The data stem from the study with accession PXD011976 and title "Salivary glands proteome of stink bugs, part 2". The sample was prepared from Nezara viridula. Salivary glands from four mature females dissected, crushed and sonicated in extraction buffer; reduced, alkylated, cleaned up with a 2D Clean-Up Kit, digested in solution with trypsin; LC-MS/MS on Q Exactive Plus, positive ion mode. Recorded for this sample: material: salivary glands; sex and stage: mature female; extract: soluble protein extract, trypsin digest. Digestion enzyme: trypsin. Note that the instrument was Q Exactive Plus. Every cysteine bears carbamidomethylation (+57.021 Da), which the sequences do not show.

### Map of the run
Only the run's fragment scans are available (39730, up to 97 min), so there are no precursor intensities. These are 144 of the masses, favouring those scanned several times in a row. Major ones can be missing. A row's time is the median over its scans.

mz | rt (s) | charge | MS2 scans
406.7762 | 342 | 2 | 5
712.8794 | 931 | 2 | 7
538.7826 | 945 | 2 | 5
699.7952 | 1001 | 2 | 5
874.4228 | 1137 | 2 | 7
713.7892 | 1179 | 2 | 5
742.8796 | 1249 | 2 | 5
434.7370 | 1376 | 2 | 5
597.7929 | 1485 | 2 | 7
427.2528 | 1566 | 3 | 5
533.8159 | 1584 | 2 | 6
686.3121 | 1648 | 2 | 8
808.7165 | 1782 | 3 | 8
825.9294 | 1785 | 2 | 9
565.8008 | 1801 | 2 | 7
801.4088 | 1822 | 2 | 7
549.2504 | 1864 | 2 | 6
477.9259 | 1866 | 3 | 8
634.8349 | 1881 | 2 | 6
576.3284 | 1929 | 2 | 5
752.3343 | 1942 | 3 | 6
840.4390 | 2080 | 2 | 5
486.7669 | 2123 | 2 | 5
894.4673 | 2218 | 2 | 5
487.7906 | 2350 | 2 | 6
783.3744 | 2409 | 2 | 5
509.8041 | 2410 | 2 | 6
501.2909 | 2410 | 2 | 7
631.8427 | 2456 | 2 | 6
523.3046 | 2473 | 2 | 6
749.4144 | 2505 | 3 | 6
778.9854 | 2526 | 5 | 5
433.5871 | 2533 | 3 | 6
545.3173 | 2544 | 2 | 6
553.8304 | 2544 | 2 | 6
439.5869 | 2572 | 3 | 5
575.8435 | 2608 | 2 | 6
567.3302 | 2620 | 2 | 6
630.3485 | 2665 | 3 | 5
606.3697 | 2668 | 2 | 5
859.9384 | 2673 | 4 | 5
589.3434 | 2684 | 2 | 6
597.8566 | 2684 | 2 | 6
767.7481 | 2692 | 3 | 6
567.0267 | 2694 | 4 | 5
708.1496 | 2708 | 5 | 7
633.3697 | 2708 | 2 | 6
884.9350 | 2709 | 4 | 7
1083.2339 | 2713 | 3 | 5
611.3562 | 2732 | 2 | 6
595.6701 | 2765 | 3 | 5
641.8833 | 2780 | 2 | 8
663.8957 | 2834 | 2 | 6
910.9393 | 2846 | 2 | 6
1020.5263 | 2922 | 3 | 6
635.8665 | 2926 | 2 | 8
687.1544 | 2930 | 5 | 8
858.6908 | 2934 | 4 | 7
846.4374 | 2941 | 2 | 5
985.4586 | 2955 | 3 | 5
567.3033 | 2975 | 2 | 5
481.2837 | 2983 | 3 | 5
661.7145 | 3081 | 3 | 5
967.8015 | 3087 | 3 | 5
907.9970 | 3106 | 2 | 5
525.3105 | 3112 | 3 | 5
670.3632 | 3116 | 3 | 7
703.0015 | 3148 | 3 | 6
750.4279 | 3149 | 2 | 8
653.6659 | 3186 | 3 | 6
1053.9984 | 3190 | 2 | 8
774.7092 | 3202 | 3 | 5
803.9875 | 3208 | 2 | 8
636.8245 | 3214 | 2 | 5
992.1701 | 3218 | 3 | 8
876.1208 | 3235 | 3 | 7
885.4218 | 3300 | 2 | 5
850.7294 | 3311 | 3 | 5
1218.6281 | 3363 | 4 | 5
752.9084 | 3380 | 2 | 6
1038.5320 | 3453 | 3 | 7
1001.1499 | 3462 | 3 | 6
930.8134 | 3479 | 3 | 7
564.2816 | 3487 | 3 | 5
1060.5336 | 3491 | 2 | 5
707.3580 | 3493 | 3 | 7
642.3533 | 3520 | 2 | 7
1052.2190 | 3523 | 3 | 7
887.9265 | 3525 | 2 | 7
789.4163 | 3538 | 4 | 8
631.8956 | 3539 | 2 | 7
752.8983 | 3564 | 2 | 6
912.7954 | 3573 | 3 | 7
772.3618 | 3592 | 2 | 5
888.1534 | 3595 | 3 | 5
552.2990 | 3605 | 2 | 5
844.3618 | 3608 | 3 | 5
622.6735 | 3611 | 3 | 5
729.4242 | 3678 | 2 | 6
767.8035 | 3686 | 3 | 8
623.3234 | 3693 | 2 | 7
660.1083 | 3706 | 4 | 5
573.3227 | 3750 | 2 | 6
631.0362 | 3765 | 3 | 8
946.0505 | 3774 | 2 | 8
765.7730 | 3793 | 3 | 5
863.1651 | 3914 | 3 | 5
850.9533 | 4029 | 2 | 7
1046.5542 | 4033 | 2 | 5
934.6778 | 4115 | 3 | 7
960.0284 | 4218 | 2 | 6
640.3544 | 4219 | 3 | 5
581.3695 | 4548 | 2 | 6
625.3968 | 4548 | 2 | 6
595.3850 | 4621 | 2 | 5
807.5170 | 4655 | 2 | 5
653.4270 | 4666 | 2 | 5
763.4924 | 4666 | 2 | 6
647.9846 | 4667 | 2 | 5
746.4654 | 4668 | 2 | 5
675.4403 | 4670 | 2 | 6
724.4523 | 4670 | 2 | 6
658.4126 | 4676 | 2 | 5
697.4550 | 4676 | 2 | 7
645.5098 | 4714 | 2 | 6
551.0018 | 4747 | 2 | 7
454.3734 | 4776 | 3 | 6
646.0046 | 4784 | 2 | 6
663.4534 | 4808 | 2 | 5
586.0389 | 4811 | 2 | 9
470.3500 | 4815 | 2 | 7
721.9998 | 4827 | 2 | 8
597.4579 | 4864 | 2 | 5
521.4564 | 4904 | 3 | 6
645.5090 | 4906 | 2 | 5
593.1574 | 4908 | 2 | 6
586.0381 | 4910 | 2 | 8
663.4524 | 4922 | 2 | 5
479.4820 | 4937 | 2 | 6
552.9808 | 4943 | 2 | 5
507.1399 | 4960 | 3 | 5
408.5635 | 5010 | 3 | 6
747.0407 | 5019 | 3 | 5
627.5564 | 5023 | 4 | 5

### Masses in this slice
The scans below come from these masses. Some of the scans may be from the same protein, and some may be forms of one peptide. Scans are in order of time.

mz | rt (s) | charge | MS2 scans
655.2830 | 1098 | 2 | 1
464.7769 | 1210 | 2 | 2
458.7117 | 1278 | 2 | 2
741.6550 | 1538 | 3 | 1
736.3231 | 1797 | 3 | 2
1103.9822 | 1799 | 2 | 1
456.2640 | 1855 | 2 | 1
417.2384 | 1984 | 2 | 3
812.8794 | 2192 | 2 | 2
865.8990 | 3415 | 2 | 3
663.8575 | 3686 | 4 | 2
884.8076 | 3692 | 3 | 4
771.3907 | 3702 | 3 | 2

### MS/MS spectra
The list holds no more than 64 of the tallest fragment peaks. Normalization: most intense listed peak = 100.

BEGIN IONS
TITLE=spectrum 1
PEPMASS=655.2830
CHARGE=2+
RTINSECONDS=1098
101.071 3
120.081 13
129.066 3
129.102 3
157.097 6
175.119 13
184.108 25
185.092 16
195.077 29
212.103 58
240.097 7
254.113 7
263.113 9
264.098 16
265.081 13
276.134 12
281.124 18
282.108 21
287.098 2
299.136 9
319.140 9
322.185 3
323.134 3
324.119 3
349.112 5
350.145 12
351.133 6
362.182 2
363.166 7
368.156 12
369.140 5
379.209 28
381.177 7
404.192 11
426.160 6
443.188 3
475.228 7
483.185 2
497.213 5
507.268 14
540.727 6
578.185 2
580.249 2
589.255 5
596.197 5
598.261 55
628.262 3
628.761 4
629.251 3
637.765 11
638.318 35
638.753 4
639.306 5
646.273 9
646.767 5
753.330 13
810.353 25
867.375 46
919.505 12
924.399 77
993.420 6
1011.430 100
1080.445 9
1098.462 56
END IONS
Top hit: NPSSGGGDMQGFR
Confidence: 99%
Labelled peaks: 101.071 (immonium Q) | 120.081 (immonium F) | 157.097 (internal PS-CO) | 175.119 (y1) | 184.108 (a2) | 185.092 (internal PS) | 195.077 (b2-NH3) | 212.103 (b2) | 281.124 (b3-H2O) | 282.108 (b3-NH3) | 287.098 (internal GGGD) | 299.136 (b3) | 322.185 (y2) | 362.182 (y3-NH3) | 368.156 (b4-H2O) | 369.140 (b4-NH3) | 379.209 (y3) | 426.160 (b5-NH3) | 443.188 (b5) | 483.185 (b6-NH3) | 497.213 (y10-H2O++) | 507.268 (y4) | 540.727 (y11-H2O++) | 589.255 (y12-H2O++) | 598.261 (y12++) | 646.273 (precursor-H2O++) | 646.767 (precursor-NH3++) | 753.330 (y6) | 810.353 (y7) | 867.375 (y8) | 924.399 (y9) | 993.420 (y10-H2O) | 1011.430 (y10) | 1080.445 (y11-H2O) | 1098.462 (y11)

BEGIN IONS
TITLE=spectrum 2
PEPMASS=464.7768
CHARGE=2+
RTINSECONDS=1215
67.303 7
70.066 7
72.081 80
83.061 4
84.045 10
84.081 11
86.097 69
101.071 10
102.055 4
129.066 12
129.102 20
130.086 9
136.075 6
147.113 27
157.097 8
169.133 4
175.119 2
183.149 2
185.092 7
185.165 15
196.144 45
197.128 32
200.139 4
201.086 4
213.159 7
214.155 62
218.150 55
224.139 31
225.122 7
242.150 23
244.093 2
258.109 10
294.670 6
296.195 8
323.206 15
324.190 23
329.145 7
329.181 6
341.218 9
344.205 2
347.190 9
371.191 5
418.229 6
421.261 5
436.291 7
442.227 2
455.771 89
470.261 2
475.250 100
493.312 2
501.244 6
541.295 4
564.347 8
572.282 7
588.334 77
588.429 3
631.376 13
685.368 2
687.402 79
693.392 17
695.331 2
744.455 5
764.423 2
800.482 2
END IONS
Top hit: QIVLGAEAK
Confidence: 99%
Labelled peaks: 72.081 (immonium V) | 84.045 (immonium E-H2O) | 84.081 (immonium K-NH3) | 86.097 (immonium L/I) | 101.071 (a1) | 102.055 (immonium E) | 129.066 (internal GA) | 129.102 (y1-H2O) | 130.086 (y1-NH3) | 147.113 (y1) | 185.165 (internal IV-CO) | 200.139 (y2-H2O) | 201.086 (internal AE) | 213.159 (internal IV) | 214.155 (a2) | 218.150 (y2) | 224.139 (b2-H2O) | 225.122 (b2-NH3) | 242.150 (b2) | 258.109 (internal GAE) | 294.670 (y6++) | 323.206 (b3-H2O) | 324.190 (b3-NH3) | 329.145 (internal GAEA) | 329.181 (y3-H2O) | 341.218 (b3) | 344.205 (y7++) | 347.190 (y3) | 371.191 (internal LGAE) | 418.229 (y4) | 436.291 (b4-H2O) | 455.771 (precursor-H2O++) | 475.250 (y5) | 493.312 (b5-H2O) | 564.347 (b6-H2O) | 588.334 (y6) | 687.402 (y7) | 693.392 (b7-H2O) | 764.423 (b8-H2O) | 800.482 (y8)

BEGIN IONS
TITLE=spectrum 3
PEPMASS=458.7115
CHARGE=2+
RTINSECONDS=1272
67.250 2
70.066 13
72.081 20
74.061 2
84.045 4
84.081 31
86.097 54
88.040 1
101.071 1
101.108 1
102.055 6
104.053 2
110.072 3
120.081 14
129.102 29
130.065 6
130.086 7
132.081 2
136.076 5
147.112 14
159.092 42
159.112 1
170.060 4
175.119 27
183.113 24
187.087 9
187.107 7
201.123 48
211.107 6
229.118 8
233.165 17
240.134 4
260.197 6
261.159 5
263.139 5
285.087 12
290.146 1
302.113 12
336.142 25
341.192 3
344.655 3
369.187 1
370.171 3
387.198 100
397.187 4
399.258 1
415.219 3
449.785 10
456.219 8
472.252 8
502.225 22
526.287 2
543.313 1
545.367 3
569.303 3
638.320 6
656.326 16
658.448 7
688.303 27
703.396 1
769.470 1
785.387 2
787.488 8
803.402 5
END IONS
Top hit: EVWDPDR
Confidence: 99%
Labelled peaks: 70.066 (immonium P) | 72.081 (immonium V) | 84.045 (immonium E-H2O) | 88.040 (immonium D) | 102.055 (a1) | 159.092 (immonium W) | 175.119 (y1) | 201.123 (a2) | 211.107 (b2-H2O) | 229.118 (b2) | 290.146 (y2) | 302.113 (internal WD) | 336.142 (y5-NH3++) | 344.655 (y5++) | 369.187 (y3-H2O) | 370.171 (y3-NH3) | 387.198 (y3) | 397.187 (b3-H2O) | 502.225 (y4) | 688.303 (y5)

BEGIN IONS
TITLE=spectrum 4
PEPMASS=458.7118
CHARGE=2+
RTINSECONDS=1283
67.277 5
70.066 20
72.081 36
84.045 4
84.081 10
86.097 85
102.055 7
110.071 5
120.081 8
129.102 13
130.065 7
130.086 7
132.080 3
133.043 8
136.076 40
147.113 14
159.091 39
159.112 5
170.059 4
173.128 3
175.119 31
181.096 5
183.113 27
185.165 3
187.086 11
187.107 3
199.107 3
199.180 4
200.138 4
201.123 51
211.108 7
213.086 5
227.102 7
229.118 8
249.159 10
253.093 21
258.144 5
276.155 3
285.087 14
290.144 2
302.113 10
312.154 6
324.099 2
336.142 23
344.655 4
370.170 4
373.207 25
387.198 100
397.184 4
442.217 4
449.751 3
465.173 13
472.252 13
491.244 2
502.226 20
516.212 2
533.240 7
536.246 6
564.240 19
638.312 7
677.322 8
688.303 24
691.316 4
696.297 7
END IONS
The same precursor as scan 3 and at about the same time. Recurring here: that scan's b2, y1, y2, y3, y4, y5 and y5++.
Top hit: EVWDPDR
Confidence: 99%
Labelled peaks: 70.066 (immonium P) | 72.081 (immonium V) | 84.045 (immonium E-H2O) | 102.055 (a1) | 159.091 (immonium W) | 175.119 (y1) | 201.123 (a2) | 211.108 (b2-H2O) | 213.086 (internal DP) | 229.118 (b2) | 290.144 (y2) | 302.113 (internal WD) | 336.142 (y5-NH3++) | 344.655 (y5++) | 370.170 (y3-NH3) | 387.198 (y3) | 397.184 (b3-H2O) | 502.226 (y4) | 688.303 (y5)

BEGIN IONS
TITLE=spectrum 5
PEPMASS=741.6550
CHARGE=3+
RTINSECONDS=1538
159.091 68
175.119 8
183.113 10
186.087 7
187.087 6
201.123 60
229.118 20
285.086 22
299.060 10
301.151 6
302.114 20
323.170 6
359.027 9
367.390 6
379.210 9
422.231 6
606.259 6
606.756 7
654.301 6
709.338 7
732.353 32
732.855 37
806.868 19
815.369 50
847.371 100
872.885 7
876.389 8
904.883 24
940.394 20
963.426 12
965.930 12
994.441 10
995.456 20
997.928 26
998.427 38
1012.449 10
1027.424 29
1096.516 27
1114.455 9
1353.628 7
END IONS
Compared with scan 4, this peptide measures about 1306.53 Da heavier. Shared peaks include that scan's b2 and y1. Shifted by that mass, divided by the ion's charge: scan 4's y5++ to 997.928 (y18++ here).
Top hit: EVWDPDRNPSSGGGDM[+15.9949]QGFR
Confidence: 99%
Labelled peaks: 159.091 (immonium W) | 175.119 (y1) | 186.087 (internal QG) | 201.123 (a2) | 229.118 (b2) | 302.114 (internal WD) | 379.210 (y3) | 606.259 (y12++) | 606.756 (y12++ isotope) | 654.301 (y5) | 815.369 (y16-CH4SO++) | 847.371 (y16++) | 872.885 (y17-CH4SO++) | 904.883 (y17++) | 940.394 (y9) | 963.426 (y10-CH4SO) | 965.930 (y18-CH4SO++) | 994.441 (b8-H2O) | 997.928 (y18++) | 998.427 (y18++ isotope) | 1012.449 (b8) | 1027.424 (y10) | 1114.455 (y11)

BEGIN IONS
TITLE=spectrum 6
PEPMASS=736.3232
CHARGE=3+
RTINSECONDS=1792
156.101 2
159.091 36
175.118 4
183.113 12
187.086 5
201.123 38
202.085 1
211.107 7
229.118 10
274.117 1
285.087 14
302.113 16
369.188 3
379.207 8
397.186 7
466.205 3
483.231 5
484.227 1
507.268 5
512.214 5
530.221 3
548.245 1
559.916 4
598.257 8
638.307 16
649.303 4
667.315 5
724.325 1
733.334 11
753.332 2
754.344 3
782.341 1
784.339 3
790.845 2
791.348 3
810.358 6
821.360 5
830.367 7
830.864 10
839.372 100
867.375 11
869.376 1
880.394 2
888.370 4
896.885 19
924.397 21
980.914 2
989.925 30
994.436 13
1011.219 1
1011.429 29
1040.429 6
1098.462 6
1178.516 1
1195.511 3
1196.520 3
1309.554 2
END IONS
Relative to scan 5, this peptide measures about 16.00 Da lighter. Shared peaks include that scan's b2, y1 and y3. Moved by the same mass, divided by the ion's charge: scan 5's y5 to 638.307, y9 to 924.397, y10 to 1011.429, y11 to 1098.462, y12++ to 598.257.
Top hit: EVWDPDRNPSSGGGDMQGFR
Confidence: 99%
Labelled peaks: 159.091 (immonium W) | 175.118 (y1) | 201.123 (a2) | 211.107 (b2-H2O) | 229.118 (b2) | 274.117 (internal WD-CO) | 302.113 (internal WD) | 369.188 (internal PDR) | 379.207 (y3) | 397.186 (b3-H2O) | 483.231 (internal PDRN) | 507.268 (y4) | 512.214 (b4-H2O) | 530.221 (b4) | 598.257 (y12++) | 638.307 (y5) | 667.315 (internal PDRNPS) | 724.325 (y14-H2O++) | 733.334 (y14++) | 753.332 (y6) | 790.845 (y15++) | 791.348 (y15++ isotope) | 810.358 (y7) | 830.367 (y16-H2O++) | 830.864 (y16-NH3++) | 839.372 (y16++) | 867.375 (y8) | 880.394 (b7-H2O) | 888.370 (y17-NH3++) | 896.885 (y17++) | 924.397 (y9) | 980.914 (y18-H2O++) | 989.925 (y18++) | 994.436 (b8-H2O) | 1011.429 (y10) | 1098.462 (y11) | 1178.516 (b10-H2O) | 1195.511 (y12) | 1196.520 (b10) | 1309.554 (y13)

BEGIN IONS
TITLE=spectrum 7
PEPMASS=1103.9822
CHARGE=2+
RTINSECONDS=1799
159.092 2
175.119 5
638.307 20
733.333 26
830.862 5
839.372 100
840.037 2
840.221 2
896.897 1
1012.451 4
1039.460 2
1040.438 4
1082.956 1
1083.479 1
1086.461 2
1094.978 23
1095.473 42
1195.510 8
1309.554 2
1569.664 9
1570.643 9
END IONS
Same neutral mass as scan 6, in a different charge state and at about the same time. Recurring here: that scan's y1, y5, y12, y13, y14++, y16++ and y17++.
Top hit: EVWDPDRNPSSGGGDMQGFR
Confidence: 90%
Labelled peaks: 159.092 (immonium W) | 175.119 (y1) | 638.307 (y5) | 733.333 (y14++) | 830.862 (y16-NH3++) | 839.372 (y16++) | 896.897 (y17++) | 1012.451 (b8) | 1039.460 (y19++) | 1094.978 (precursor-H2O++) | 1095.473 (precursor-NH3++) | 1195.510 (y12) | 1309.554 (y13) | 1569.664 (b15)

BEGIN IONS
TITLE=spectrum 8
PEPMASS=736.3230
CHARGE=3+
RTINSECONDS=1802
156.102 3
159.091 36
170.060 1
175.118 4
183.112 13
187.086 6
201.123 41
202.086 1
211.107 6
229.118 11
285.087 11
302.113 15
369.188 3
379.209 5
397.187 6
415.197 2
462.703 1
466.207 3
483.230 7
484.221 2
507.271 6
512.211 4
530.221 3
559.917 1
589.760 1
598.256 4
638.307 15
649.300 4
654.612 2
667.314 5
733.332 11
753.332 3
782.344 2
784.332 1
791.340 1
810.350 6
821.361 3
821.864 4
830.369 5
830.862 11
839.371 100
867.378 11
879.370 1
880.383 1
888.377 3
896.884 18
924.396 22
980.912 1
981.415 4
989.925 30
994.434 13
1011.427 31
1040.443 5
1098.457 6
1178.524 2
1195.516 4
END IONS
Same precursor as scan 6 and at about the same time. Recurring here: scan 6's y10, y11, y12, y12++, y14++, y16++, y17++ and y18++.
Top hit: EVWDPDRNPSSGGGDMQGFR
Confidence: 99%
Labelled peaks: 159.091 (immonium W) | 175.118 (y1) | 201.123 (a2) | 211.107 (b2-H2O) | 229.118 (b2) | 302.113 (internal WD) | 369.188 (internal PDR) | 379.209 (y3) | 397.187 (b3-H2O) | 415.197 (b3) | 462.703 (y9++) | 483.230 (internal PDRN) | 507.271 (y4) | 512.211 (b4-H2O) | 530.221 (b4) | 589.760 (b10-H2O++) | 598.256 (y12++) | 638.307 (y5) | 667.314 (internal PDRNPS) | 733.332 (y14++) | 753.332 (y6) | 810.350 (y7) | 830.369 (y16-H2O++) | 830.862 (y16-NH3++) | 839.371 (y16++) | 867.378 (y8) | 888.377 (y17-NH3++) | 896.884 (y17++) | 924.396 (y9) | 980.912 (y18-H2O++) | 981.415 (y18-NH3++) | 989.925 (y18++) | 994.434 (b8-H2O) | 1011.427 (y10) | 1098.457 (y11) | 1178.524 (b10-H2O) | 1195.516 (y12)

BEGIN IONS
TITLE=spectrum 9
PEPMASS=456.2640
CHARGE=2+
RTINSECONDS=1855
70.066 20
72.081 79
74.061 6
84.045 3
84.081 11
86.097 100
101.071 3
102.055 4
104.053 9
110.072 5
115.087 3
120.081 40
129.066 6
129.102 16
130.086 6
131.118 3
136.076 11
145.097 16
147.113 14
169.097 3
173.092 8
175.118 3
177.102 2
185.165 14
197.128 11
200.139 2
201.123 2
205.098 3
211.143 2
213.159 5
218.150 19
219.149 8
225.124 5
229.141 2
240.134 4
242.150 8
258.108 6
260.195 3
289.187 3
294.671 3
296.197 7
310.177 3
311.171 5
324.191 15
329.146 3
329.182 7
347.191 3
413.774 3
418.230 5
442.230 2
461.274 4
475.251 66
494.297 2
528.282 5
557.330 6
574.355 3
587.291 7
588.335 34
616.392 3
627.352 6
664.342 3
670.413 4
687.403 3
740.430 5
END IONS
Against scan 2, this peptide measures about 17.03 Da lighter. The peaks in common include that scan's y1, y2, y3, y4, y5, y6, y6++ and y7. Shifted by that mass: scan 2's b2 to 225.124, b3 to 324.191.
Top hit: [-17.0265]-QIVLGAEAK
Confidence: 99%
Labelled peaks: 72.081 (immonium V) | 84.045 (a1) | 84.081 (immonium K-NH3) | 86.097 (immonium L/I) | 101.071 (immonium Q) | 102.055 (immonium E) | 129.066 (internal GA) | 129.102 (y1-H2O) | 130.086 (y1-NH3) | 147.113 (y1) | 185.165 (internal IV-CO) | 197.128 (a2) | 200.139 (y2-H2O) | 201.123 (y2-NH3) | 213.159 (internal IV) | 218.150 (y2) | 225.124 (b2) | 242.150 (internal LGA) | 258.108 (internal GAE) | 294.671 (y6++) | 296.197 (a3) | 324.191 (b3) | 329.146 (internal GAEA) | 329.182 (y3-H2O) | 347.191 (y3) | 418.230 (y4) | 475.251 (y5) | 494.297 (b5) | 588.335 (y6) | 687.403 (y7)

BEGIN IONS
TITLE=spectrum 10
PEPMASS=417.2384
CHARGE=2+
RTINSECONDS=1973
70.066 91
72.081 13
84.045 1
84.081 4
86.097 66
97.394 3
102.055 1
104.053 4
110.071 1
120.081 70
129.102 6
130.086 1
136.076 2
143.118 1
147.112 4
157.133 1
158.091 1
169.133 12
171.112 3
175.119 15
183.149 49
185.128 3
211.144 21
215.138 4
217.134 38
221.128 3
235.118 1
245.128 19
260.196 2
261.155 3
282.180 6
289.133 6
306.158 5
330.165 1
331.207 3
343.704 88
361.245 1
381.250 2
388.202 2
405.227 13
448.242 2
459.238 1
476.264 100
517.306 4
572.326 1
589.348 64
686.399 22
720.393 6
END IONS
Top hit: FPIAVMR
Confidence: 99%
Labelled peaks: 70.066 (immonium P) | 72.081 (immonium V) | 86.097 (immonium L/I) | 104.053 (immonium M) | 120.081 (immonium F) | 143.118 (internal AV-CO) | 157.133 (internal IA-CO) | 158.091 (y1-NH3) | 171.112 (internal AV) | 175.119 (y1) | 183.149 (internal PI-CO) | 185.128 (internal IA) | 211.144 (internal PI) | 217.134 (a2) | 245.128 (b2) | 282.180 (internal PIA) | 289.133 (y2-NH3) | 306.158 (y2) | 343.704 (y6++) | 381.250 (internal PIAV) | 388.202 (y3-NH3) | 405.227 (y3) | 459.238 (y4-NH3) | 476.264 (y4) | 572.326 (y5-NH3) | 589.348 (y5) | 686.399 (y6)

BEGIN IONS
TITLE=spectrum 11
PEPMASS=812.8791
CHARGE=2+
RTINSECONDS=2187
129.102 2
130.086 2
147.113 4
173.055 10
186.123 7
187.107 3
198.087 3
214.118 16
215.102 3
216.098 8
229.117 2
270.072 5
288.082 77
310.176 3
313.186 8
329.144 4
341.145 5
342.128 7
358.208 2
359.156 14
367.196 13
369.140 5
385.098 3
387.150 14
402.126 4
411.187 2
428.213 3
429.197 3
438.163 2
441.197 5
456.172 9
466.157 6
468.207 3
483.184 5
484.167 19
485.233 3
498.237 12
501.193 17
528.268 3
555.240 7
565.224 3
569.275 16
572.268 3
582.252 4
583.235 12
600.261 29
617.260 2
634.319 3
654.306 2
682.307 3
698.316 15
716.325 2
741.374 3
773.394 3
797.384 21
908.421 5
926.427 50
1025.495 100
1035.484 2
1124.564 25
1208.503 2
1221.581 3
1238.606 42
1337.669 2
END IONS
Top hit: DGDVNVVEVEAMGYK
Confidence: 99%
Labelled peaks: 129.102 (y1-H2O) | 130.086 (y1-NH3) | 147.113 (y1) | 173.055 (b2) | 186.123 (internal VN-CO) | 187.107 (internal DV-CO) | 214.118 (internal VN) | 215.102 (internal DV) | 229.117 (internal VE) | 270.072 (b3-H2O) | 288.082 (b3) | 310.176 (y2) | 313.186 (internal VNV) | 329.144 (internal DVN) | 359.156 (a4) | 367.196 (y3) | 369.140 (b4-H2O) | 387.150 (b4) | 428.213 (internal DVNV) | 429.197 (internal EVEA) | 483.184 (b5-H2O) | 484.167 (b5-NH3) | 498.237 (y4) | 501.193 (b5) | 569.275 (y5) | 572.268 (a6) | 582.252 (b6-H2O) | 583.235 (b6-NH3) | 600.261 (b6) | 682.307 (b7-NH3) | 698.316 (y6) | 797.384 (y7) | 908.421 (y8-H2O) | 926.427 (y8) | 1025.495 (y9) | 1124.564 (y10) | 1221.581 (y11-NH3) | 1238.606 (y11) | 1337.669 (y12)

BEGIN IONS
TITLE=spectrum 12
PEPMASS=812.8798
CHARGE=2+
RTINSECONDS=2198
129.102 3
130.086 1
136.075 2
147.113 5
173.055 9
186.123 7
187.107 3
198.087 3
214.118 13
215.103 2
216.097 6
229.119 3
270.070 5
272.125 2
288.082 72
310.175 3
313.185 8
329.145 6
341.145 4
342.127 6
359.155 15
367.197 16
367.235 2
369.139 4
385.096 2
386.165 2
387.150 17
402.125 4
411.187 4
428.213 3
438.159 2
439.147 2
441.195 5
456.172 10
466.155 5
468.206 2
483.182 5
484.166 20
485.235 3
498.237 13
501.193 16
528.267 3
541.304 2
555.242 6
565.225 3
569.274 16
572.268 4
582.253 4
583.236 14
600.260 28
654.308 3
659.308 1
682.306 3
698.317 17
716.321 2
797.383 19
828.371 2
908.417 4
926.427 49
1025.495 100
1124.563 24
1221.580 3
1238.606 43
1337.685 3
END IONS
The same precursor as scan 11 and at about the same time. Recurring here: that scan's y5, y6, y7, y8, y9, y10, y11 and y12.
Top hit: DGDVNVVEVEAMGYK
Confidence: 99%
Labelled peaks: 129.102 (y1-H2O) | 130.086 (y1-NH3) | 136.075 (immonium Y) | 147.113 (y1) | 173.055 (b2) | 186.123 (internal VN-CO) | 187.107 (internal DV-CO) | 214.118 (internal VN) | 215.103 (internal DV) | 229.119 (internal VE) | 270.070 (b3-H2O) | 272.125 (internal GDV) | 288.082 (b3) | 310.175 (y2) | 313.185 (internal VNV) | 329.145 (internal DVN) | 359.155 (a4) | 367.197 (y3) | 369.139 (b4-H2O) | 386.165 (internal GDVN) | 387.150 (b4) | 428.213 (internal DVNV) | 483.182 (b5-H2O) | 484.166 (b5-NH3) | 498.237 (y4) | 501.193 (b5) | 569.274 (y5) | 572.268 (a6) | 582.253 (b6-H2O) | 583.236 (b6-NH3) | 600.260 (b6) | 682.306 (b7-NH3) | 698.317 (y6) | 797.383 (y7) | 828.371 (b8) | 908.417 (y8-H2O) | 926.427 (y8) | 1025.495 (y9) | 1124.563 (y10) | 1221.580 (y11-NH3) | 1238.606 (y11) | 1337.685 (y12)

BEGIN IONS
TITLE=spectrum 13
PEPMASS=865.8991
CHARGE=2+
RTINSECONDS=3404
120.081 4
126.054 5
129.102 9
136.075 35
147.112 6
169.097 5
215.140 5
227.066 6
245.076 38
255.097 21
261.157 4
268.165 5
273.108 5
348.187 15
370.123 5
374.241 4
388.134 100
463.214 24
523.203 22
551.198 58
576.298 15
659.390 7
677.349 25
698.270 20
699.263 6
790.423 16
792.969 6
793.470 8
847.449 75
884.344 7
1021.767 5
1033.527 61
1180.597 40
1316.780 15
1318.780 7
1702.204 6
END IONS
Top hit: [+42.0106]-TEDYFWGLTLDSNK
Confidence: 99%
Labelled peaks: 120.081 (immonium F) | 129.102 (y1-H2O) | 136.075 (immonium Y) | 147.112 (y1) | 215.140 (internal LT) | 227.066 (internal ED-H2O) | 245.076 (internal ED) | 255.097 (b2-H2O) | 261.157 (y2) | 273.108 (b2) | 348.187 (y3) | 370.123 (b3-H2O) | 388.134 (b3) | 463.214 (y4) | 523.203 (a4) | 551.198 (b4) | 576.298 (y5) | 677.349 (y6) | 698.270 (b5) | 790.423 (y7) | 847.449 (y8) | 884.344 (b6) | 1033.527 (y9) | 1180.597 (y10)

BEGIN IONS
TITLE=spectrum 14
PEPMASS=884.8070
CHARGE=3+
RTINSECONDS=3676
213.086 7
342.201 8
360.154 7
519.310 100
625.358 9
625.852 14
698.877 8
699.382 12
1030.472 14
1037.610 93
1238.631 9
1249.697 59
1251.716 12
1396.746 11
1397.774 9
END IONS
Top hit: GGSSQSQAVLDLLFPDPPVTFHLVK
Confidence: 60%
Also possible: something else 40%
Labelled peaks: 213.086 (internal PD) | 342.201 (internal LDL) | 360.154 (internal FPD) | 519.310 (y9++) | 625.358 (y11++) | 698.877 (y12++) | 699.382 (y12++ isotope) | 1030.472 (b11) | 1037.610 (y9) | 1238.631 (b13-H2O) | 1249.697 (y11) | 1396.746 (y12)

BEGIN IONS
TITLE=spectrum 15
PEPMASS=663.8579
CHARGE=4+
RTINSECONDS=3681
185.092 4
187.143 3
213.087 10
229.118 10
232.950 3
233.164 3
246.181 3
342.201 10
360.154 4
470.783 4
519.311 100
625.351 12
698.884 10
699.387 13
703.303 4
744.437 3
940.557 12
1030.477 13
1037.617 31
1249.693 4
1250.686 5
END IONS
Top hit: GGSSQSQAVLDLLFPDPPVTFHLVK
Confidence: 90%
Labelled peaks: 185.092 (internal PD-CO) | 213.087 (internal PD) | 229.118 (internal LD) | 246.181 (y2) | 342.201 (internal LDL) | 360.154 (internal FPD) | 470.783 (y8++) | 519.311 (y9++) | 625.351 (y11++) | 698.884 (y12++) | 699.387 (y12++ isotope) | 703.303 (b8) | 744.437 (y6) | 940.557 (y8) | 1030.477 (b11) | 1037.617 (y9) | 1249.693 (y11) | 1250.686 (y11 isotope)

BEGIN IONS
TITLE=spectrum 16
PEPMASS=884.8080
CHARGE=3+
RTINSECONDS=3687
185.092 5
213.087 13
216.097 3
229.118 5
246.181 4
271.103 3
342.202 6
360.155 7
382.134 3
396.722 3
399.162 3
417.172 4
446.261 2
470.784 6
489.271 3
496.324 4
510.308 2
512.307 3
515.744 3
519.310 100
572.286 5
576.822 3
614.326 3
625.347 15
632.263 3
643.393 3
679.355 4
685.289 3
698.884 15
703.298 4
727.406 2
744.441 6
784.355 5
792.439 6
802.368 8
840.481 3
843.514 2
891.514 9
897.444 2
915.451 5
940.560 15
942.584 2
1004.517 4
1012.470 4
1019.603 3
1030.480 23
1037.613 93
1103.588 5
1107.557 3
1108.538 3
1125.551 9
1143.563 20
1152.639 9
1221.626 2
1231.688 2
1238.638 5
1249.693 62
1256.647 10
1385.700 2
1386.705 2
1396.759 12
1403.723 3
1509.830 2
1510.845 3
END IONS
Same neutral mass as scan 15, in a different charge state and at about the same time. Shared peaks include that scan's y6, y8, y8++, y9, y9++, y11, y11++ and y12++.
Top hit: GGSSQSQAVLDLLFPDPPVTFHLVK
Confidence: 99%
Labelled peaks: 185.092 (internal PD-CO) | 213.087 (internal PD) | 216.097 (internal SQ) | 229.118 (internal LD) | 246.181 (y2) | 271.103 (b4-H2O) | 342.202 (internal LDL) | 360.155 (internal FPD) | 399.162 (b5-H2O) | 417.172 (b5) | 470.784 (y8++) | 489.271 (internal DLLF) | 496.324 (y4) | 510.308 (y9-H2O++) | 519.310 (y9++) | 576.822 (y10++) | 625.347 (y11++) | 632.263 (b7) | 643.393 (y5) | 679.355 (internal PPVTFH) | 685.289 (b8-H2O) | 698.884 (y12++) | 703.298 (b8) | 744.441 (y6) | 784.355 (b9-H2O) | 802.368 (b9) | 843.514 (y7) | 897.444 (b10-H2O) | 915.451 (b10) | 940.560 (y8) | 1012.470 (b11-H2O) | 1019.603 (y9-H2O) | 1030.480 (b11) | 1037.613 (y9) | 1125.551 (b12-H2O) | 1143.563 (b12) | 1152.639 (y10) | 1231.688 (y11-H2O) | 1238.638 (b13-H2O) | 1249.693 (y11) | 1256.647 (b13) | 1385.700 (b14-H2O) | 1386.705 (b14-H2O isotope) | 1396.759 (y12) | 1403.723 (b14)

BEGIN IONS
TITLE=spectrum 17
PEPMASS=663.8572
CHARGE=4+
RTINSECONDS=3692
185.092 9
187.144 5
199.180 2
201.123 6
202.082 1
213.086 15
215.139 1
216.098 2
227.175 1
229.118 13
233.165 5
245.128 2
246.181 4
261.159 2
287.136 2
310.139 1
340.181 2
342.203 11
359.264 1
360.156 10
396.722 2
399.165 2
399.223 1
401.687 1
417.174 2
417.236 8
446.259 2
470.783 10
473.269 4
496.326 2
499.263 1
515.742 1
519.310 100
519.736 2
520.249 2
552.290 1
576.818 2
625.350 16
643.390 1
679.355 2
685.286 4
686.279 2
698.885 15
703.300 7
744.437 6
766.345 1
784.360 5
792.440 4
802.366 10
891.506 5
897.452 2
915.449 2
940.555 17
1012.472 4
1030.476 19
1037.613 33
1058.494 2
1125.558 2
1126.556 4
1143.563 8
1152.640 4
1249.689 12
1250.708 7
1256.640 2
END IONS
The same neutral mass as scan 16, at another charge and at about the same time. Recurring here: scan 16's y8++, y9, y9++, y10, y10++, y11, y11++ and y12++.
Top hit: GGSSQSQAVLDLLFPDPPVTFHLVK
Confidence: 99%
Labelled peaks: 185.092 (internal PD-CO) | 199.180 (internal LL-CO) | 201.123 (internal VT) | 202.082 (b3) | 213.086 (internal PD) | 215.139 (y5+++) | 216.098 (internal SQ) | 227.175 (internal LL) | 229.118 (internal LD) | 233.165 (internal LF-CO) | 245.128 (internal FP) | 246.181 (y2) | 261.159 (internal LF) | 287.136 (internal SQA) | 310.139 (internal PDP) | 342.203 (internal LDL) | 359.264 (y3) | 360.156 (internal FPD) | 399.165 (b5-H2O) | 399.223 (internal AVLD) | 417.174 (b5) | 417.236 (y11+++) | 470.783 (y8++) | 496.326 (y4) | 499.263 (internal TFHL) | 519.310 (y9++) | 576.818 (y10++) | 625.350 (y11++) | 643.390 (y5) | 679.355 (internal PPVTFH) | 685.286 (b8-H2O) | 686.279 (b8-NH3) | 698.885 (y12++) | 703.300 (b8) | 744.437 (y6) | 784.360 (b9-H2O) | 802.366 (b9) | 915.449 (b10) | 940.555 (y8) | 1012.472 (b11-H2O) | 1030.476 (b11) | 1037.613 (y9) | 1125.558 (b12-H2O) | 1143.563 (b12) | 1152.640 (y10) | 1249.689 (y11) | 1256.640 (b13)

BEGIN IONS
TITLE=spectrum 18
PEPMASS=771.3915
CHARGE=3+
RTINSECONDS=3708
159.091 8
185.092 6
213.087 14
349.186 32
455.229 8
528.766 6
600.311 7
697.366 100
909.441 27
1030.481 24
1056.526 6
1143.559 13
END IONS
Against scan 17, the neutral mass is about 340.25 Da lighter. Shared peaks include scan 17's b11 and b12. Shifted by that mass, divided by the ion's charge: that scan's y8 to 600.311 (y5 here), y9 to 697.366 (y6 here), y9++ to 349.186 (y6++ here), y11 to 909.441 (y8 here), y11++ to 455.229 (y8++ here).
Top hit: GGSSQSQAVLDLLFPDPPVTFH
Confidence: 90%
Labelled peaks: 185.092 (internal PD-CO) | 213.087 (internal PD) | 349.186 (y6++) | 455.229 (y8++) | 528.766 (y9++) | 600.311 (y5) | 697.366 (y6) | 909.441 (y8) | 1030.481 (b11) | 1056.526 (y9) | 1143.559 (b12)

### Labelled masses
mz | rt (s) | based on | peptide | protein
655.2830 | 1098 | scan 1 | NPSSGGGDMQGFR | Nucleoplasmin core domain-containing protein (A0A9P0HKI7)
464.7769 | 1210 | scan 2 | QIVLGAEAK | Nucleoplasmin core domain-containing protein (A0A9P0HKI7)
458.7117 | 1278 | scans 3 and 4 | EVWDPDR | Nucleoplasmin core domain-containing protein (A0A9P0HKI7)
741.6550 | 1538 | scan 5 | EVWDPDRNPSSGGGDM[+15.9949]QGFR | Nucleoplasmin core domain-containing protein (A0A9P0HKI7)
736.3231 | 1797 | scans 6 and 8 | EVWDPDRNPSSGGGDMQGFR | Nucleoplasmin core domain-containing protein (A0A9P0HKI7)
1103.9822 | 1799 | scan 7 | EVWDPDRNPSSGGGDMQGFR | Nucleoplasmin core domain-containing protein (A0A9P0HKI7)
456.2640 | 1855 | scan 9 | [-17.0265]-QIVLGAEAK | Nucleoplasmin core domain-containing protein (A0A9P0HKI7)
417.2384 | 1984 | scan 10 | FPIAVMR | Nucleoplasmin core domain-containing protein (A0A9P0HKI7)
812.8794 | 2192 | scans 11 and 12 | DGDVNVVEVEAMGYK | Nucleoplasmin core domain-containing protein (A0A9P0HKI7)
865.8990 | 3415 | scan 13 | [+42.0106]-TEDYFWGLTLDSNK | Nucleoplasmin core domain-containing protein (A0A9P0HKI7)
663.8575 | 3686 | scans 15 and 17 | GGSSQSQAVLDLLFPDPPVTFHLVK | Nucleoplasmin core domain-containing protein (A0A9P0HKI7)
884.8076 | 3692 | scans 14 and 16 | GGSSQSQAVLDLLFPDPPVTFHLVK | Nucleoplasmin core domain-containing protein (A0A9P0HKI7)
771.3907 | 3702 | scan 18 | GGSSQSQAVLDLLFPDPPVTFH | Nucleoplasmin core domain-containing protein (A0A9P0HKI7)

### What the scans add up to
- Scans 1, 2, 3, 4, 5, 6, 7, 8, 9, 10, 11, 12, 13, 15, 16, 17 and 18: 9 peptides of Nucleoplasmin core domain-containing protein (NEZAVI_LOCUS12757, A0A9P0HKI7). These scans cover residues 2-15, 18-37, 46-69 and 74-105 of its 178 residues. Scan 14 may belong here too.